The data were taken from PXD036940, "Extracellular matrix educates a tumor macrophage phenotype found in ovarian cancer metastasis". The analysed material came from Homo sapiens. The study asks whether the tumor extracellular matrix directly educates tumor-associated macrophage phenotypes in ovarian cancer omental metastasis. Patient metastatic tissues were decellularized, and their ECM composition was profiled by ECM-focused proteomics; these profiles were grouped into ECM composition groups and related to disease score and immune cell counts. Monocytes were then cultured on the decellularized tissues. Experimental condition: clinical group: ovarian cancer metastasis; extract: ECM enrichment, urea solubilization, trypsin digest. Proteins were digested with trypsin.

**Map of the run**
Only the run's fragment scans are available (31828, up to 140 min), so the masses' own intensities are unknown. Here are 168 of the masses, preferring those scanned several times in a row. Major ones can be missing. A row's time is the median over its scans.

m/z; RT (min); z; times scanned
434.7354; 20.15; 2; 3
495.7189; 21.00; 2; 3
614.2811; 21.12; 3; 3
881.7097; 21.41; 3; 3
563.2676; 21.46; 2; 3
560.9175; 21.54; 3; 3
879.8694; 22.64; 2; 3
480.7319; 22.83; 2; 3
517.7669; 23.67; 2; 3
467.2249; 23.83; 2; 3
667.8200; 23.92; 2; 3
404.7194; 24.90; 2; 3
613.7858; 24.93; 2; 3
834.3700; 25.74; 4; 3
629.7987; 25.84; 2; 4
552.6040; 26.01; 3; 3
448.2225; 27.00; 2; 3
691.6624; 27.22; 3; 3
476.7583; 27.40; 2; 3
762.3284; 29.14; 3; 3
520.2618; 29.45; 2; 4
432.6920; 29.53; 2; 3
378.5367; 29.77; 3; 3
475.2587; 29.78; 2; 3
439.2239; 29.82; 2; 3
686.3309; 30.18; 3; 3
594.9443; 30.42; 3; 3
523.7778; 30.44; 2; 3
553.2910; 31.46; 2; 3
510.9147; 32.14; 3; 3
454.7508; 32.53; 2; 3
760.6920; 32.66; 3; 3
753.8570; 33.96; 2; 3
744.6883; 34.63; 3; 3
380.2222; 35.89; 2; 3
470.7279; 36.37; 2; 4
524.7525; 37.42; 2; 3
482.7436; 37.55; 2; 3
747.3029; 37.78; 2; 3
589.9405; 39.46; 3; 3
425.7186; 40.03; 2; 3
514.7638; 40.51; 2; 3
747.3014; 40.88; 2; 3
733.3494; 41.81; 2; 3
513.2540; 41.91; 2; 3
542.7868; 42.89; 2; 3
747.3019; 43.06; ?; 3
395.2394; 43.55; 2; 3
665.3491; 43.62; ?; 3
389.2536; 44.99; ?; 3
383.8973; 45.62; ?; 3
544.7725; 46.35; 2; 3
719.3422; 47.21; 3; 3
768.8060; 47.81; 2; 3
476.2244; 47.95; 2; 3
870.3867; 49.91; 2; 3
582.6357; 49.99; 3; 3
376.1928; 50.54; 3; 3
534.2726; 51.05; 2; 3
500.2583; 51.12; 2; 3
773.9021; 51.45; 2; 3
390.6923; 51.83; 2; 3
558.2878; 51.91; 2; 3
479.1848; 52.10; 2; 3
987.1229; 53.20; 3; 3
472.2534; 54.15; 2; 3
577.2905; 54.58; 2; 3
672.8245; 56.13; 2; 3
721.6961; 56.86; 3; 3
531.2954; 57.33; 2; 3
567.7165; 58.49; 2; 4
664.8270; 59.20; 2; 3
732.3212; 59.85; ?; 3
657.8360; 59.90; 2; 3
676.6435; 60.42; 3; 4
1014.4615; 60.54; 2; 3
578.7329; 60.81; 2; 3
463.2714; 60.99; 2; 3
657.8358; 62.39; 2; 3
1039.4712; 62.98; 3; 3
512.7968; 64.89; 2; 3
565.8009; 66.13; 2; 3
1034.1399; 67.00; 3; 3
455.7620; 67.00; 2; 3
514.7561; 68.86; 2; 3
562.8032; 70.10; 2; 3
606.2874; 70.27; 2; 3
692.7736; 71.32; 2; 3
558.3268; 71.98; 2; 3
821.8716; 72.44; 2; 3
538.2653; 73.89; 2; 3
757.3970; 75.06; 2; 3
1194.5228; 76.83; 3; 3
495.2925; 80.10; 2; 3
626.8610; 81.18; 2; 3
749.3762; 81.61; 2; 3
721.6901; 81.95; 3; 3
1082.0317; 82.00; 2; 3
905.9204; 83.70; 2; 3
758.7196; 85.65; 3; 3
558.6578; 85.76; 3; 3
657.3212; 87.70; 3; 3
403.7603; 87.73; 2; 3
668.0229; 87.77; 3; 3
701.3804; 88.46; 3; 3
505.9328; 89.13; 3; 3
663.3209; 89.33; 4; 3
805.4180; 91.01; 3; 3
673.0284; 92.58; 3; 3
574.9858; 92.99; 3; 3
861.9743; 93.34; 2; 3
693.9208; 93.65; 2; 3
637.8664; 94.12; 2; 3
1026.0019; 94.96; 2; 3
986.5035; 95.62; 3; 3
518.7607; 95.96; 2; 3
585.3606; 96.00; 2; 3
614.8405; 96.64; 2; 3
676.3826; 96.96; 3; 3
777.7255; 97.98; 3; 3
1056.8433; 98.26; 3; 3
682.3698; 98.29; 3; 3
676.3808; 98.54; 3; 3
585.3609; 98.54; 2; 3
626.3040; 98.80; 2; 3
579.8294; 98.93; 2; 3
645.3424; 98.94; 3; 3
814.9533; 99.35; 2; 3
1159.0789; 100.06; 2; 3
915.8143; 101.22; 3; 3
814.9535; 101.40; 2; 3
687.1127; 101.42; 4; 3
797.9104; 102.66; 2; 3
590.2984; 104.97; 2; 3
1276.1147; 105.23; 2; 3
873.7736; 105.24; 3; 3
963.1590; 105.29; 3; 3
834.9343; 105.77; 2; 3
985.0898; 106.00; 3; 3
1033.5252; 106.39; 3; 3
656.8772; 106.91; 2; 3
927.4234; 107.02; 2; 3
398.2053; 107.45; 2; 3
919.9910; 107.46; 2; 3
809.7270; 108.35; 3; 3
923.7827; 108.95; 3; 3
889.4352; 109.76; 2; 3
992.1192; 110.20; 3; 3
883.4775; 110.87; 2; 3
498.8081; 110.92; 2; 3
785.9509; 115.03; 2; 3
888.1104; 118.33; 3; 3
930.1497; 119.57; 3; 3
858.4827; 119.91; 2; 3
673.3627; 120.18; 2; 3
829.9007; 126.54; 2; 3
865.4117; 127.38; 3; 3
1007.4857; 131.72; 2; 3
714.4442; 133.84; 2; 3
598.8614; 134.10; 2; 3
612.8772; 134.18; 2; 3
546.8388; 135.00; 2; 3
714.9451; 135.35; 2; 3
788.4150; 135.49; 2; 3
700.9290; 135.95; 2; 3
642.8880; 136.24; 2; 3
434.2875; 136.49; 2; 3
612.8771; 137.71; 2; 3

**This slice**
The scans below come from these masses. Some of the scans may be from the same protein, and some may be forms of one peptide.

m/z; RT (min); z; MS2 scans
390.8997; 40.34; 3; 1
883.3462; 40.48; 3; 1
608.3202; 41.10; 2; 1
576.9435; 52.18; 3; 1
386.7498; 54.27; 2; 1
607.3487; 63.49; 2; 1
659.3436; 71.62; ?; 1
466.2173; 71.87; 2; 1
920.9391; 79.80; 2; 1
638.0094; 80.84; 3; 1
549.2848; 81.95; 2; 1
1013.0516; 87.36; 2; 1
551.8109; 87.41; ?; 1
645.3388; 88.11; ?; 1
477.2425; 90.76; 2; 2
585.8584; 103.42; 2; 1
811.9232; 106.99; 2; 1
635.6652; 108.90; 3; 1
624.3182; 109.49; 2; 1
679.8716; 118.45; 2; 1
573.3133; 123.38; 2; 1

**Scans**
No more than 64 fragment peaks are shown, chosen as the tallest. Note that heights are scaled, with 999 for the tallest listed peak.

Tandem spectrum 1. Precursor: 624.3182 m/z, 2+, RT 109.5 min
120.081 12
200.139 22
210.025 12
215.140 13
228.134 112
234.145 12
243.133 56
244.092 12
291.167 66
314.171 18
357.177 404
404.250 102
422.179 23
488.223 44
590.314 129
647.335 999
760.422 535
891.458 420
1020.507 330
Suggested sequence: (carb)-AIEMLGGELGSK
Estimated confidence: highly likely
Competing matches: none
Protein: Fumarate hydratase, mitochondrial (FH, P07954)
Interpreted peaks:
| m/z | ion |
|---|---|
| 234.145 | y2 |
| 291.167 | y3 |
| 404.250 | y4 |
| 590.314 | y6 |
| 647.335 | y7 |
| 760.422 | y8 |
| 891.458 | y9 |
| 1020.507 | y10 |
| 228.134 | b2 |
| 357.177 | b3 |
| 488.223 | b4 |
| 200.139 | a2 |
| 215.140 | internal IE-CO |
| 243.133 | internal IE |
| 244.092 | internal GGE |

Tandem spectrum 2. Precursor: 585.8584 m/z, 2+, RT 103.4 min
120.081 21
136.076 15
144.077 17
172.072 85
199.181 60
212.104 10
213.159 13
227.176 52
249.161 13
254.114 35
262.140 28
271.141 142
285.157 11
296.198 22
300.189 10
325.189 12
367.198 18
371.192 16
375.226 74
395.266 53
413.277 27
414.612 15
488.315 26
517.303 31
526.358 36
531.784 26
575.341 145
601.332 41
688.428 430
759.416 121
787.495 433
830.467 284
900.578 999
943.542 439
Suggested sequence: NGVLVLSLLDK
Estimated confidence: almost certain
Competing matches: none
Protein: Caveolae-associated protein 1 (CAVIN1, Q6NZI2)
Interpreted peaks:
| m/z | ion |
|---|---|
| 262.140 | y2 |
| 375.226 | y3 |
| 575.341 | y5 |
| 688.428 | y6 |
| 787.495 | y7 |
| 900.578 | y8 |
| 172.072 | b2 |
| 271.141 | b3 |
| 254.114 | b3-NH3 |
| 367.198 | b4-NH3 |
| 144.077 | a2 |
| 199.181 | internal LL-CO |
| 213.159 | internal VL |
| 227.176 | internal LL |
| 413.277 | internal LVLS |

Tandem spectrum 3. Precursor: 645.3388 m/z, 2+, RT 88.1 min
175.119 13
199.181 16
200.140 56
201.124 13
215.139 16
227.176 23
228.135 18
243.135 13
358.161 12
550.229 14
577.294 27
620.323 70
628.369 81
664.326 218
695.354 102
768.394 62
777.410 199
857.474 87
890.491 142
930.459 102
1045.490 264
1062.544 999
Suggested sequence: NIGDLLSSSIDR
Estimated confidence: almost certain
Competing matches: none
Protein: Inhibitor of nuclear factor kappa-B kinase-interacting protein (IKBIP, Q70UQ0)
Interpreted peaks:
| m/z | ion |
|---|---|
| 175.119 | y1 |
| 577.294 | y5 |
| 664.326 | y6 |
| 777.410 | y7 |
| 890.491 | y8 |
| 1062.544 | y10 |
| 228.135 | b2 |
| 200.140 | a2 |
| 199.181 | internal LL-CO |
| 201.124 | internal LS |
| 227.176 | internal LL |

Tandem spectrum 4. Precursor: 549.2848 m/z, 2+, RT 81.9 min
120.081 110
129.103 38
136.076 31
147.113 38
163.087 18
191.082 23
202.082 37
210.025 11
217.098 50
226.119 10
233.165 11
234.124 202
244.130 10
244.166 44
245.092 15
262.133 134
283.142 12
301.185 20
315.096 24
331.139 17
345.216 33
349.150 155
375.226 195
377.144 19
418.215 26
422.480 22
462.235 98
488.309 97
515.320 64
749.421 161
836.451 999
Suggested sequence: NFSNFILDK
Estimated confidence: almost certain
Competing matches: none
Protein: Cytochrome P450 1B1 (CYP1B1, Q16678)
Interpreted peaks:
| m/z | ion |
|---|---|
| 147.113 | y1 |
| 375.226 | y3 |
| 488.309 | y4 |
| 749.421 | y6 |
| 836.451 | y7 |
| 349.150 | b3 |
| 129.103 | y1-H2O |
| 244.130 | y2-H2O |
| 245.092 | b2-NH3 |
| 331.139 | b3-H2O |
| 234.124 | a2 |
| 202.082 | internal SN |
| 462.235 | internal SNFI |
| 120.081 | imm. F |

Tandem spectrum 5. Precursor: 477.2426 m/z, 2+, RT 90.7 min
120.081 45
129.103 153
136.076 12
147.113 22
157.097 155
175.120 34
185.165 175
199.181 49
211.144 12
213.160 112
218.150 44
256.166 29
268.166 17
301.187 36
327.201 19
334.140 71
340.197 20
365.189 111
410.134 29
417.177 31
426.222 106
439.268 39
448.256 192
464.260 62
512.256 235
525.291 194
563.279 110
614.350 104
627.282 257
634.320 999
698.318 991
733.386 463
Suggested sequence: (carb)-LVADFM(ox)AK
Estimated confidence: highly likely
Competing matches: none
Protein: All-trans-retinol dehydrogenase [NAD(+)] ADH1B (ADH1B, P00325) (or a close relative)
Interpreted peaks:
| m/z | ion |
|---|---|
| 147.113 | y1 |
| 218.150 | y2 |
| 365.189 | y3 |
| 512.256 | y4 |
| 627.282 | y5 |
| 698.318 | y6 |
| 157.097 | b1 |
| 256.166 | b2 |
| 327.201 | b3 |
| 301.187 | y3-CH4SO |
| 448.256 | y4-CH4SO |
| 563.279 | y5-CH4SO |
| 634.320 | y6-CH4SO |
| 733.386 | y7-CH4SO |
| 129.103 | a1 |
| 334.140 | internal ADF |
| 120.081 | imm. F |

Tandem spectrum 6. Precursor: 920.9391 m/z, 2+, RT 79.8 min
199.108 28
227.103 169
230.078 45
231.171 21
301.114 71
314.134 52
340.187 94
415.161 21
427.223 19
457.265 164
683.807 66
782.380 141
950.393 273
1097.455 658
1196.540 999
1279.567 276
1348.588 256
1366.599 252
Suggested sequence: NDANPETHAFVTSPEIV
Estimated confidence: almost certain
Competing matches: none
Protein: Aconitate hydratase, mitochondrial (ACO2, Q99798)
Interpreted peaks:
| m/z | ion |
|---|---|
| 231.171 | y2 |
| 457.265 | y4 |
| 230.078 | b2 |
| 301.114 | b3 |
| 415.161 | b4 |
| 950.393 | b9 |
| 1097.455 | b10 |
| 1196.540 | b11 |
| 1279.567 | b12-H2O |
| 1366.599 | b13-H2O |
| 683.807 | b13-H2O 2+ |
| 199.108 | internal PE-CO |
| 227.103 | internal PE |
| 314.134 | internal SPE |
| 340.187 | internal PEI |

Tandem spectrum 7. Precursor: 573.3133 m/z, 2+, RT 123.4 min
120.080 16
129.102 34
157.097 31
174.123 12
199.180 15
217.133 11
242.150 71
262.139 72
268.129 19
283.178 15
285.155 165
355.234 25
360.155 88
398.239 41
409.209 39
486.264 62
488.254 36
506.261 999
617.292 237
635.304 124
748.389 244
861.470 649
Suggested sequence: (carb)-LQLLEPFDK
Estimated confidence: highly likely
Competing matches: none
Protein: Aconitate hydratase, mitochondrial (ACO2, Q99798)
Interpreted peaks:
| m/z | ion |
|---|---|
| 262.139 | y2 |
| 409.209 | y3 |
| 506.261 | y4 |
| 635.304 | y5 |
| 748.389 | y6 |
| 861.470 | y7 |
| 157.097 | b1 |
| 285.155 | b2 |
| 398.239 | b3 |
| 488.254 | y4-H2O |
| 617.292 | y5-H2O |
| 486.264 | y8-H2O 2+ |
| 268.129 | b2-NH3 |
| 129.102 | a1 |
| 242.150 | internal QL |
| 355.234 | internal QLL |
| 360.155 | internal PFD |
| 120.080 | imm. F |

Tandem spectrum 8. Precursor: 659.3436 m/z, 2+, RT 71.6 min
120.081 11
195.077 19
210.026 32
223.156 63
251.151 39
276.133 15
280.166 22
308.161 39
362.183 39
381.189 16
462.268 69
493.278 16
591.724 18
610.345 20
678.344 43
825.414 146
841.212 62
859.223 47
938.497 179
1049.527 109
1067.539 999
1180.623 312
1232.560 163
Suggested sequence: HIEIFTDLSSR
Estimated confidence: almost certain
Competing matches: none
Protein: X-ray repair cross-complementing protein 5 (XRCC5, P13010)
Interpreted peaks:
| m/z | ion |
|---|---|
| 462.268 | y4 |
| 678.344 | y6 |
| 825.414 | y7 |
| 938.497 | y8 |
| 1067.539 | y9 |
| 1180.623 | y10 |
| 251.151 | b2 |
| 493.278 | b4 |
| 1049.527 | y9-H2O |
| 362.183 | b3-H2O |
| 223.156 | a2 |
| 120.081 | imm. F |

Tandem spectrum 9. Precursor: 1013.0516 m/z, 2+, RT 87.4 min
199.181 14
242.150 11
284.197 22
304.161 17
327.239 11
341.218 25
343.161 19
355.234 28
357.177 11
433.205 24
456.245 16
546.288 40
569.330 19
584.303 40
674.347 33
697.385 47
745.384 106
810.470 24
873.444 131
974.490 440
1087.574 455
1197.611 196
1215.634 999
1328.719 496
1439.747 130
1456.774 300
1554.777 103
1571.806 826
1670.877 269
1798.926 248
Suggested sequence: IIGAVDQIQLTQAQLEER
Estimated confidence: almost certain
Competing matches: none
Protein: Caveolae-associated protein 1 (CAVIN1, Q6NZI2)
Interpreted peaks:
| m/z | ion |
|---|---|
| 304.161 | y2 |
| 433.205 | y3 |
| 546.288 | y4 |
| 674.347 | y5 |
| 745.384 | y6 |
| 873.444 | y7 |
| 974.490 | y8 |
| 1087.574 | y9 |
| 1215.634 | y10 |
| 1328.719 | y11 |
| 1456.774 | y12 |
| 1571.806 | y13 |
| 1670.877 | y14 |
| 1798.926 | y16 |
| 284.197 | b3 |
| 355.234 | b4 |
| 569.330 | b6 |
| 697.385 | b7 |
| 810.470 | b8 |
| 1439.747 | y12-NH3 |
| 1554.777 | y13-NH3 |
| 199.181 | a2 |
| 327.239 | a4 |
| 242.150 | internal QI |
| 341.218 | internal IGAV |
| 343.161 | internal VDQ |
| 357.177 | internal DQI |
| 456.245 | internal VDQI |

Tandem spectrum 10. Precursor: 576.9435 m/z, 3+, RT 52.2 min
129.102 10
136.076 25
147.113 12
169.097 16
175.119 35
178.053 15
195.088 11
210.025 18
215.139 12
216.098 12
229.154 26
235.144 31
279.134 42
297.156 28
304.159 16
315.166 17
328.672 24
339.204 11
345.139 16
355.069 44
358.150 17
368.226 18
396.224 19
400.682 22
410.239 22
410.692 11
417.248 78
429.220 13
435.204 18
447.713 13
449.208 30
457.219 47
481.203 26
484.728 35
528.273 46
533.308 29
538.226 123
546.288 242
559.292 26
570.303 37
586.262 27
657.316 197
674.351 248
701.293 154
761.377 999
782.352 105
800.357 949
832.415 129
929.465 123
Suggested sequence: VYGHLDDPASQEIER
Estimated confidence: almost certain
Competing matches: none
Protein: Aconitate hydratase, mitochondrial (ACO2, Q99798)
Interpreted peaks:
| m/z | ion |
|---|---|
| 175.119 | y1 |
| 304.159 | y2 |
| 417.248 | y3 |
| 546.288 | y4 |
| 674.351 | y5 |
| 761.377 | y6 |
| 832.415 | y7 |
| 929.465 | y8 |
| 457.219 | b4 |
| 570.303 | b5 |
| 800.357 | b7 |
| 400.682 | b7 2+ |
| 449.208 | b8 2+ |
| 484.728 | b9 2+ |
| 528.273 | y4-H2O |
| 657.316 | y5-NH3 |
| 328.672 | y5-H2O 2+ |
| 782.352 | b7-H2O |
| 235.144 | a2 |
| 169.097 | internal PA |
| 195.088 | internal GH |
| 216.098 | internal SQ |
| 345.139 | internal SQE |
| 358.150 | internal YGH |
| 481.203 | internal HLDD |
| 136.076 | imm. Y |

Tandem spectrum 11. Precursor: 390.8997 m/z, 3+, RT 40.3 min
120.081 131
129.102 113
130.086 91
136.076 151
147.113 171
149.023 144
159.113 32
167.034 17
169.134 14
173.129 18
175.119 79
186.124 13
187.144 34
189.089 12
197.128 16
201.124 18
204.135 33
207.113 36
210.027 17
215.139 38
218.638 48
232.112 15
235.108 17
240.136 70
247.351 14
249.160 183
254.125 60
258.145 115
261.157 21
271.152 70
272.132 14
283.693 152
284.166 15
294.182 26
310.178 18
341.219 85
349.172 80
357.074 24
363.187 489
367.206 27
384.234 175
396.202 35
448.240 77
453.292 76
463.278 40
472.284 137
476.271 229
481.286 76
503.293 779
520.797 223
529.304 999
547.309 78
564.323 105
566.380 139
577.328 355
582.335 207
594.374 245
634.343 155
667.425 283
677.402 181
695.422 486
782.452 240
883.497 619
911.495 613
Suggested sequence: LNRPLTLSEK
Estimated confidence: almost certain
Competing matches: none
Protein: Aconitate hydratase, mitochondrial (ACO2, Q99798)
Interpreted peaks:
| m/z | ion |
|---|---|
| 147.113 | y1 |
| 363.187 | y3 |
| 476.271 | y4 |
| 577.328 | y5 |
| 472.284 | y8 2+ |
| 529.304 | y9 2+ |
| 384.234 | b3 |
| 481.286 | b4 |
| 594.374 | b5 |
| 695.422 | b6 |
| 129.102 | y1-H2O |
| 130.086 | y1-NH3 |
| 258.145 | y2-H2O |
| 520.797 | y9-NH3 2+ |
| 367.206 | b3-NH3 |
| 463.278 | b4-H2O |
| 677.402 | b6-H2O |
| 453.292 | a4 |
| 566.380 | a5 |
| 667.425 | a6 |
| 173.129 | internal LS-CO |
| 187.144 | internal LT-CO |
| 197.128 | internal LT-H2O |
| 201.124 | internal LS |
| 215.139 | internal LT |
| 271.152 | internal NR |

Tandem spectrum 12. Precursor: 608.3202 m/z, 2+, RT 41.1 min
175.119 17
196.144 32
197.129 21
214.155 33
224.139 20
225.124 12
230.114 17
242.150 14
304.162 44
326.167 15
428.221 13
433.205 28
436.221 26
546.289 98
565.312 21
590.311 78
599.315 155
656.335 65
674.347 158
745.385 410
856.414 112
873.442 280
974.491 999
Against scan 9, the neutral mass is about 809.46 Da lighter. The peaks in common include that scan's y2, y3, y4, y5, y6, y7 and y8.
Suggested sequence: QLTQAQLEER
Estimated confidence: almost certain
Competing matches: none
Protein: Caveolae-associated protein 1 (CAVIN1, Q6NZI2)
Interpreted peaks:
| m/z | ion |
|---|---|
| 175.119 | y1 |
| 304.162 | y2 |
| 433.205 | y3 |
| 546.289 | y4 |
| 674.347 | y5 |
| 745.385 | y6 |
| 873.442 | y7 |
| 974.491 | y8 |
| 242.150 | b2 |
| 656.335 | y5-H2O |
| 856.414 | y7-NH3 |
| 428.221 | y7-H2O 2+ |
| 224.139 | b2-H2O |
| 225.124 | b2-NH3 |
| 326.167 | b3-NH3 |
| 214.155 | a2 |
| 599.315 | precursor-H2O 2+ |
| 230.114 | internal TQ |

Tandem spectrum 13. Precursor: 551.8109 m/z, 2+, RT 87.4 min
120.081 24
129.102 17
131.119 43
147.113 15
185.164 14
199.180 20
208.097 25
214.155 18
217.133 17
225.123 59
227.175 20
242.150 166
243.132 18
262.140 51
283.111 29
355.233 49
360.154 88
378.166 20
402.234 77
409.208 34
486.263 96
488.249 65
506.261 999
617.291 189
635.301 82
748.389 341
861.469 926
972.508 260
Relative to scan 7, the neutral mass is about 43.00 Da lighter. The peaks in common include that scan's y2, y3, y4, y5, y6 and y7. Moved by the same mass: that scan's b2 to 242.150, b3 to 355.233.
Suggested sequence: LQLLEPFDK
Estimated confidence: almost certain
Competing matches: none
Protein: Aconitate hydratase, mitochondrial (ACO2, Q99798)
Interpreted peaks:
| m/z | ion |
|---|---|
| 147.113 | y1 |
| 262.140 | y2 |
| 409.208 | y3 |
| 506.261 | y4 |
| 635.301 | y5 |
| 748.389 | y6 |
| 861.469 | y7 |
| 242.150 | b2 |
| 355.233 | b3 |
| 129.102 | y1-H2O |
| 488.249 | y4-H2O |
| 617.291 | y5-H2O |
| 972.508 | y8-NH3 |
| 486.263 | y8-H2O 2+ |
| 225.123 | b2-NH3 |
| 214.155 | a2 |
| 199.180 | internal LL-CO |
| 227.175 | internal LL |
| 243.132 | internal LE |
| 360.154 | internal PFD |
| 120.081 | imm. F |

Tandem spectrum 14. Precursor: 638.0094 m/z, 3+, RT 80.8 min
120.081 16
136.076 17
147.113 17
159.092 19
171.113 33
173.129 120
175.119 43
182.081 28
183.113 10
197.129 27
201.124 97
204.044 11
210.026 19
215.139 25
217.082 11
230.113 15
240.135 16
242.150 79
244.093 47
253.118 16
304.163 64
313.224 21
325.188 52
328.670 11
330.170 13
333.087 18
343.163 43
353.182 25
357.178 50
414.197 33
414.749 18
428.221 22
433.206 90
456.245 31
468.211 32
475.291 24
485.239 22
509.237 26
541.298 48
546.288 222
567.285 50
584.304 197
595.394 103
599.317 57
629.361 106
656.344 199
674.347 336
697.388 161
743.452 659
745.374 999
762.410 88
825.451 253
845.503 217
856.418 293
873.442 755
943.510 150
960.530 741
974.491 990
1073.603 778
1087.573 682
Against scan 9, the neutral mass is about 113.08 Da lighter. Shared peaks include scan 9's y2, y3, y4, y5, y7, y8 and y9. Shifted by that mass: that scan's b3 to 171.113 (b2 here), b4 to 242.150 (b3 here), b6 to 456.245 (b5 here), b7 to 584.304 (b6 here), b8 to 697.388 (b7 here).
Suggested sequence: IGAVDQIQLTQAQLEER
Estimated confidence: almost certain
Competing matches: none
Protein: Caveolae-associated protein 1 (CAVIN1, Q6NZI2)
Interpreted peaks:
| m/z | ion |
|---|---|
| 175.119 | y1 |
| 304.163 | y2 |
| 433.206 | y3 |
| 546.288 | y4 |
| 674.347 | y5 |
| 873.442 | y7 |
| 974.491 | y8 |
| 1087.573 | y9 |
| 171.113 | b2 |
| 242.150 | b3 |
| 456.245 | b5 |
| 584.304 | b6 |
| 697.388 | b7 |
| 825.451 | b8 |
| 328.670 | y5-H2O 2+ |
| 856.418 | y7-NH3 |
| 428.221 | y7-H2O 2+ |
| 599.317 | y10-H2O 2+ |
| 197.129 | internal LT-H2O |
| 215.139 | internal LT |
| 230.113 | internal TQ |
| 244.093 | internal DQ |
| 343.163 | internal VDQ |
| 357.178 | internal DQI |
| 414.197 | internal AVDQ |
| 485.239 | internal DQIQ |

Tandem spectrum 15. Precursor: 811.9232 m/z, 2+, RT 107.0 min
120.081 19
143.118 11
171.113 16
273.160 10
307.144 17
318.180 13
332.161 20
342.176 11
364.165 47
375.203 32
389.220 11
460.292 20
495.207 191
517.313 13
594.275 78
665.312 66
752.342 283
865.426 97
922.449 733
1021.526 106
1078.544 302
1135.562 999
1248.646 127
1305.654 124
Suggested sequence: AVFGLGGVGLSAVMGC(cam)K
Estimated confidence: almost certain
Competing matches: none
Protein: All-trans-retinol dehydrogenase [NAD(+)] ADH1B (ADH1B, P00325) (or a close relative)
Interpreted peaks:
| m/z | ion |
|---|---|
| 307.144 | y2 |
| 364.165 | y3 |
| 495.207 | y4 |
| 594.275 | y5 |
| 665.312 | y6 |
| 752.342 | y7 |
| 865.426 | y8 |
| 922.449 | y9 |
| 1021.526 | y10 |
| 1078.544 | y11 |
| 1135.562 | y12 |
| 1248.646 | y13 |
| 171.113 | b2 |
| 318.180 | b3 |
| 375.203 | b4 |
| 143.118 | a2 |
| 120.081 | imm. F |

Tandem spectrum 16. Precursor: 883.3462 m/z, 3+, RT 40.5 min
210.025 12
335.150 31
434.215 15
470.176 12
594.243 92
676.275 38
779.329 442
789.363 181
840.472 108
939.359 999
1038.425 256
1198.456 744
Suggested sequence: KEN(deam)SSEIC(cam)SNNGEC(cam)VC(cam)GQC(cam)VC(cam)R
Estimated confidence: more likely than not
Competing matches: none
Protein: Integrin beta-1 (ITGB1, P05556), if the peptide is right
Interpreted peaks:
| m/z | ion |
|---|---|
| 335.150 | y2 |
| 434.215 | y3 |
| 594.243 | y4 |
| 779.329 | y6 |
| 939.359 | y7 |
| 470.176 | y7 2+ |
| 1038.425 | y8 |
| 1198.456 | y9 |
| 676.275 | b6 |
| 789.363 | b7 |

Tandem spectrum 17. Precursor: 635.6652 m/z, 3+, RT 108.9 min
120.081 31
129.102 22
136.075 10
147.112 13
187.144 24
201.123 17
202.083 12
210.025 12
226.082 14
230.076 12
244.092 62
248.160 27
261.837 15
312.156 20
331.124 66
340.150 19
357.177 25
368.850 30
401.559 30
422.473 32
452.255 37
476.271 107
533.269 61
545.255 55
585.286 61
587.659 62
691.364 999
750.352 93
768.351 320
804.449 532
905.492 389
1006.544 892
Suggested sequence: QDILN(deam)NSLTTLSQDITK
Estimated confidence: highly likely
Competing matches: QDILNN(deam)SLTTLSQDITK [less likely]
Protein: Inhibitor of nuclear factor kappa-B kinase-interacting protein (IKBIP, Q70UQ0)
Interpreted peaks (top candidate):
| m/z | ion |
|---|---|
| 147.112 | y1 |
| 248.160 | y2 |
| 476.271 | y4 |
| 691.364 | y6 |
| 804.449 | y7 |
| 905.492 | y8 |
| 1006.544 | y9 |
| 244.092 | b2 |
| 357.177 | b3 |
| 585.286 | b5 |
| 129.102 | y1-H2O |
| 226.082 | b2-H2O |
| 340.150 | b3-NH3 |
| 452.255 | b4-H2O |
| 768.351 | b7-H2O |
| 201.123 | internal SL |
| 202.083 | internal NS |
| 230.076 | internal N(deam)N |
| 331.124 | internal SQD |

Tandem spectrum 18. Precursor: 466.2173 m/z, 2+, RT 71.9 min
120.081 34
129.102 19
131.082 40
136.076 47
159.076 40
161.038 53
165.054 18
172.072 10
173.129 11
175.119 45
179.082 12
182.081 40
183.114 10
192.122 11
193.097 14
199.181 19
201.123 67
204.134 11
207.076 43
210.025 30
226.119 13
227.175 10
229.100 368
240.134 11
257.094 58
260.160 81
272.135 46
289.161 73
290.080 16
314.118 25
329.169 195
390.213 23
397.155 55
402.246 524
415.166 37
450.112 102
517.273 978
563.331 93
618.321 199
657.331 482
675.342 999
Suggested sequence: C(pyrocam)IGTDLNR
Estimated confidence: more likely than not
Competing matches: none
Protein: Mast cell carboxypeptidase A (CPA3, P15088) (or a close relative), if the peptide is right
Interpreted peaks:
| m/z | ion |
|---|---|
| 175.119 | y1 |
| 289.161 | y2 |
| 402.246 | y3 |
| 517.273 | y4 |
| 618.321 | y5 |
| 675.342 | y6 |
| 257.094 | b2 |
| 314.118 | b3 |
| 415.166 | b4 |
| 272.135 | y2-NH3 |
| 657.331 | y6-H2O |
| 329.169 | y6-H2O 2+ |
| 397.155 | b4-H2O |
| 229.100 | a2 |
| 131.082 | internal GT-CO |
| 159.076 | internal GT |

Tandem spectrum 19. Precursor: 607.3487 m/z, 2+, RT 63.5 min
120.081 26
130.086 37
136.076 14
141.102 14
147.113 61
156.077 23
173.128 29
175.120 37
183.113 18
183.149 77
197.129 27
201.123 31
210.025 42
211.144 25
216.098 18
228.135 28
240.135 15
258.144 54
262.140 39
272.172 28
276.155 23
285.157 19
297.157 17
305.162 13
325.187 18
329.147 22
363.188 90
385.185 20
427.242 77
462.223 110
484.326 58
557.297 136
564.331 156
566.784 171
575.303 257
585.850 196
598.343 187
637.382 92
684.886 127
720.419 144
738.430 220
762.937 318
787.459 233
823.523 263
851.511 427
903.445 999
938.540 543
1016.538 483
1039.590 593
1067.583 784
Relative to scan 11, this peptide measures about 43.01 Da heavier. The peaks in common include scan 11's y1 and y3. Moved by the same mass: scan 11's b3 to 427.242, b5 to 637.382, b6 to 738.430.
Suggested sequence: (carb)-LNRPLTLSEK
Estimated confidence: more likely than not
Competing matches: none
Protein: Aconitate hydratase, mitochondrial (ACO2, Q99798), if the peptide is right
Interpreted peaks:
| m/z | ion |
|---|---|
| 147.113 | y1 |
| 276.155 | y2 |
| 363.188 | y3 |
| 787.459 | y7 |
| 427.242 | b3 |
| 637.382 | b5 |
| 738.430 | b6 |
| 851.511 | b7 |
| 938.540 | b8 |
| 1067.583 | b9 |
| 130.086 | y1-NH3 |
| 258.144 | y2-H2O |
| 1039.590 | y9-H2O |
| 720.419 | b6-H2O |
| 598.343 | precursor-H2O 2+ |
| 173.128 | internal LS-CO |
| 183.113 | internal LS-H2O |
| 183.149 | internal PL-CO |
| 201.123 | internal LS |
| 211.144 | internal PL |

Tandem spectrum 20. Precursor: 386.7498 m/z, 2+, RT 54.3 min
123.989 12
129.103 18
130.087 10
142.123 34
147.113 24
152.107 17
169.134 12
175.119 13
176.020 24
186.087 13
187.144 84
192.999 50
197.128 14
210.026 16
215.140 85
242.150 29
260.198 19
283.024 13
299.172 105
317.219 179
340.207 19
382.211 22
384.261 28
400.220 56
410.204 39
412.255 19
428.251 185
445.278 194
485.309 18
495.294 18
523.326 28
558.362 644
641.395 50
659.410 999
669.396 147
Suggested sequence: LTIQGLK
Estimated confidence: almost certain
Competing matches: none
Protein: Aconitate hydratase, mitochondrial (ACO2, Q99798) (or a close relative)
Interpreted peaks:
| m/z | ion |
|---|---|
| 147.113 | y1 |
| 260.198 | y2 |
| 317.219 | y3 |
| 445.278 | y4 |
| 558.362 | y5 |
| 659.410 | y6 |
| 215.140 | b2 |
| 129.103 | y1-H2O |
| 130.087 | y1-NH3 |
| 428.251 | y4-NH3 |
| 641.395 | y6-H2O |
| 197.128 | b2-H2O |
| 495.294 | b5-H2O |
| 187.144 | a2 |
| 186.087 | internal QG |
| 242.150 | internal IQ |
| 299.172 | internal IQG |
| 400.220 | internal TIQG |
| 412.255 | internal IQGL |

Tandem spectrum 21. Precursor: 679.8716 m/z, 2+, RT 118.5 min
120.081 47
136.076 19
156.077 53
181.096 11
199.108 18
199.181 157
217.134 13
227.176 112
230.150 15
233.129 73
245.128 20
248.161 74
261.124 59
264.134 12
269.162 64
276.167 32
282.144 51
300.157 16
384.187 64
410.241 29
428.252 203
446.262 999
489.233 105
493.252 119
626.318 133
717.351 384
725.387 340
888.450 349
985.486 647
Suggested sequence: LIFPYVELDLH
Estimated confidence: almost certain
Competing matches: none
Protein: Isocitrate dehydrogenase [NADP] cytoplasmic (IDH1, O75874)
Interpreted peaks:
| m/z | ion |
|---|---|
| 156.077 | y1 |
| 269.162 | y2 |
| 384.187 | y3 |
| 626.318 | y5 |
| 725.387 | y6 |
| 888.450 | y7 |
| 985.486 | y8 |
| 493.252 | y8 2+ |
| 227.176 | b2 |
| 199.181 | a2 |
| 217.134 | internal FP-CO |
| 233.129 | internal PY-CO |
| 245.128 | internal FP |
| 261.124 | internal PY |
| 489.233 | internal PYVE |
| 717.351 | internal PYVELD |
| 120.081 | imm. F |
| 136.076 | imm. Y |

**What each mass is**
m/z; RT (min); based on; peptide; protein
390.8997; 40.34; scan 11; LNRPLTLSEK; ACO2
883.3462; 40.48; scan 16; KEN(deam)SSEIC(cam)SNNGEC(cam)VC(cam)GQC(cam)VC(cam)R (uncertain); ITGB1, if the peptide is right
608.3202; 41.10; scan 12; QLTQAQLEER; CAVIN1
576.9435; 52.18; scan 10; VYGHLDDPASQEIER; ACO2
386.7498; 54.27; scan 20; LTIQGLK; ACO2 (or a close relative)
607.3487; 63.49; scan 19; (carb)-LNRPLTLSEK (uncertain); ACO2, if the peptide is right
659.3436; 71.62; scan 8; HIEIFTDLSSR; XRCC5
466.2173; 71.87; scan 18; C(pyrocam)IGTDLNR (uncertain); CPA3 (or a close relative), if the peptide is right
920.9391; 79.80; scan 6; NDANPETHAFVTSPEIV; ACO2
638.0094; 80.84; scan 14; IGAVDQIQLTQAQLEER; CAVIN1
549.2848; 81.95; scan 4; NFSNFILDK; CYP1B1
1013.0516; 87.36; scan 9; IIGAVDQIQLTQAQLEER; CAVIN1
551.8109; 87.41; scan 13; LQLLEPFDK; ACO2
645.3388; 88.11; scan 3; NIGDLLSSSIDR; IKBIP
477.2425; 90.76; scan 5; (carb)-LVADFM(ox)AK; ADH1B (or a close relative)
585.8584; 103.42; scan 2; NGVLVLSLLDK; CAVIN1
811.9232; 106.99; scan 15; AVFGLGGVGLSAVMGC(cam)K; ADH1B (or a close relative)
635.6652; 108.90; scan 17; QDILN(deam)NSLTTLSQDITK; IKBIP
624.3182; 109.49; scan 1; (carb)-AIEMLGGELGSK; FH
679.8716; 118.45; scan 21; LIFPYVELDLH; IDH1
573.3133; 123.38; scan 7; (carb)-LQLLEPFDK; ACO2

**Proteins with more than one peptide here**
- Scans 2, 9, 12 and 14: 4 peptides of Caveolae-associated protein 1 (CAVIN1, Q6NZI2). These scans cover residues 50-78 of its 390 residues.
- Scans 3 and 17: 2 peptides of Inhibitor of nuclear factor kappa-B kinase-interacting protein (IKBIP, Q70UQ0). These scans cover residues 140-156 and 213-224 of its 350 residues.
- Scans 5 and 15: 2 peptides of All-trans-retinol dehydrogenase [NAD(+)] ADH1B (ADH1B, P00325). These scans cover residues 197-213 and 332-339 of its 375 residues. Each could also come from a close relative.
- Scans 6, 7, 10, 11, 13 and 20: 5 peptides of Aconitate hydratase, mitochondrial (ACO2, Q99798). These scans cover residues 59-68, 70-84, 480-496, 565-573 and 724-730 of its 780 residues. 1 of the peptides could also come from a close relative. Scan 19 may belong here too.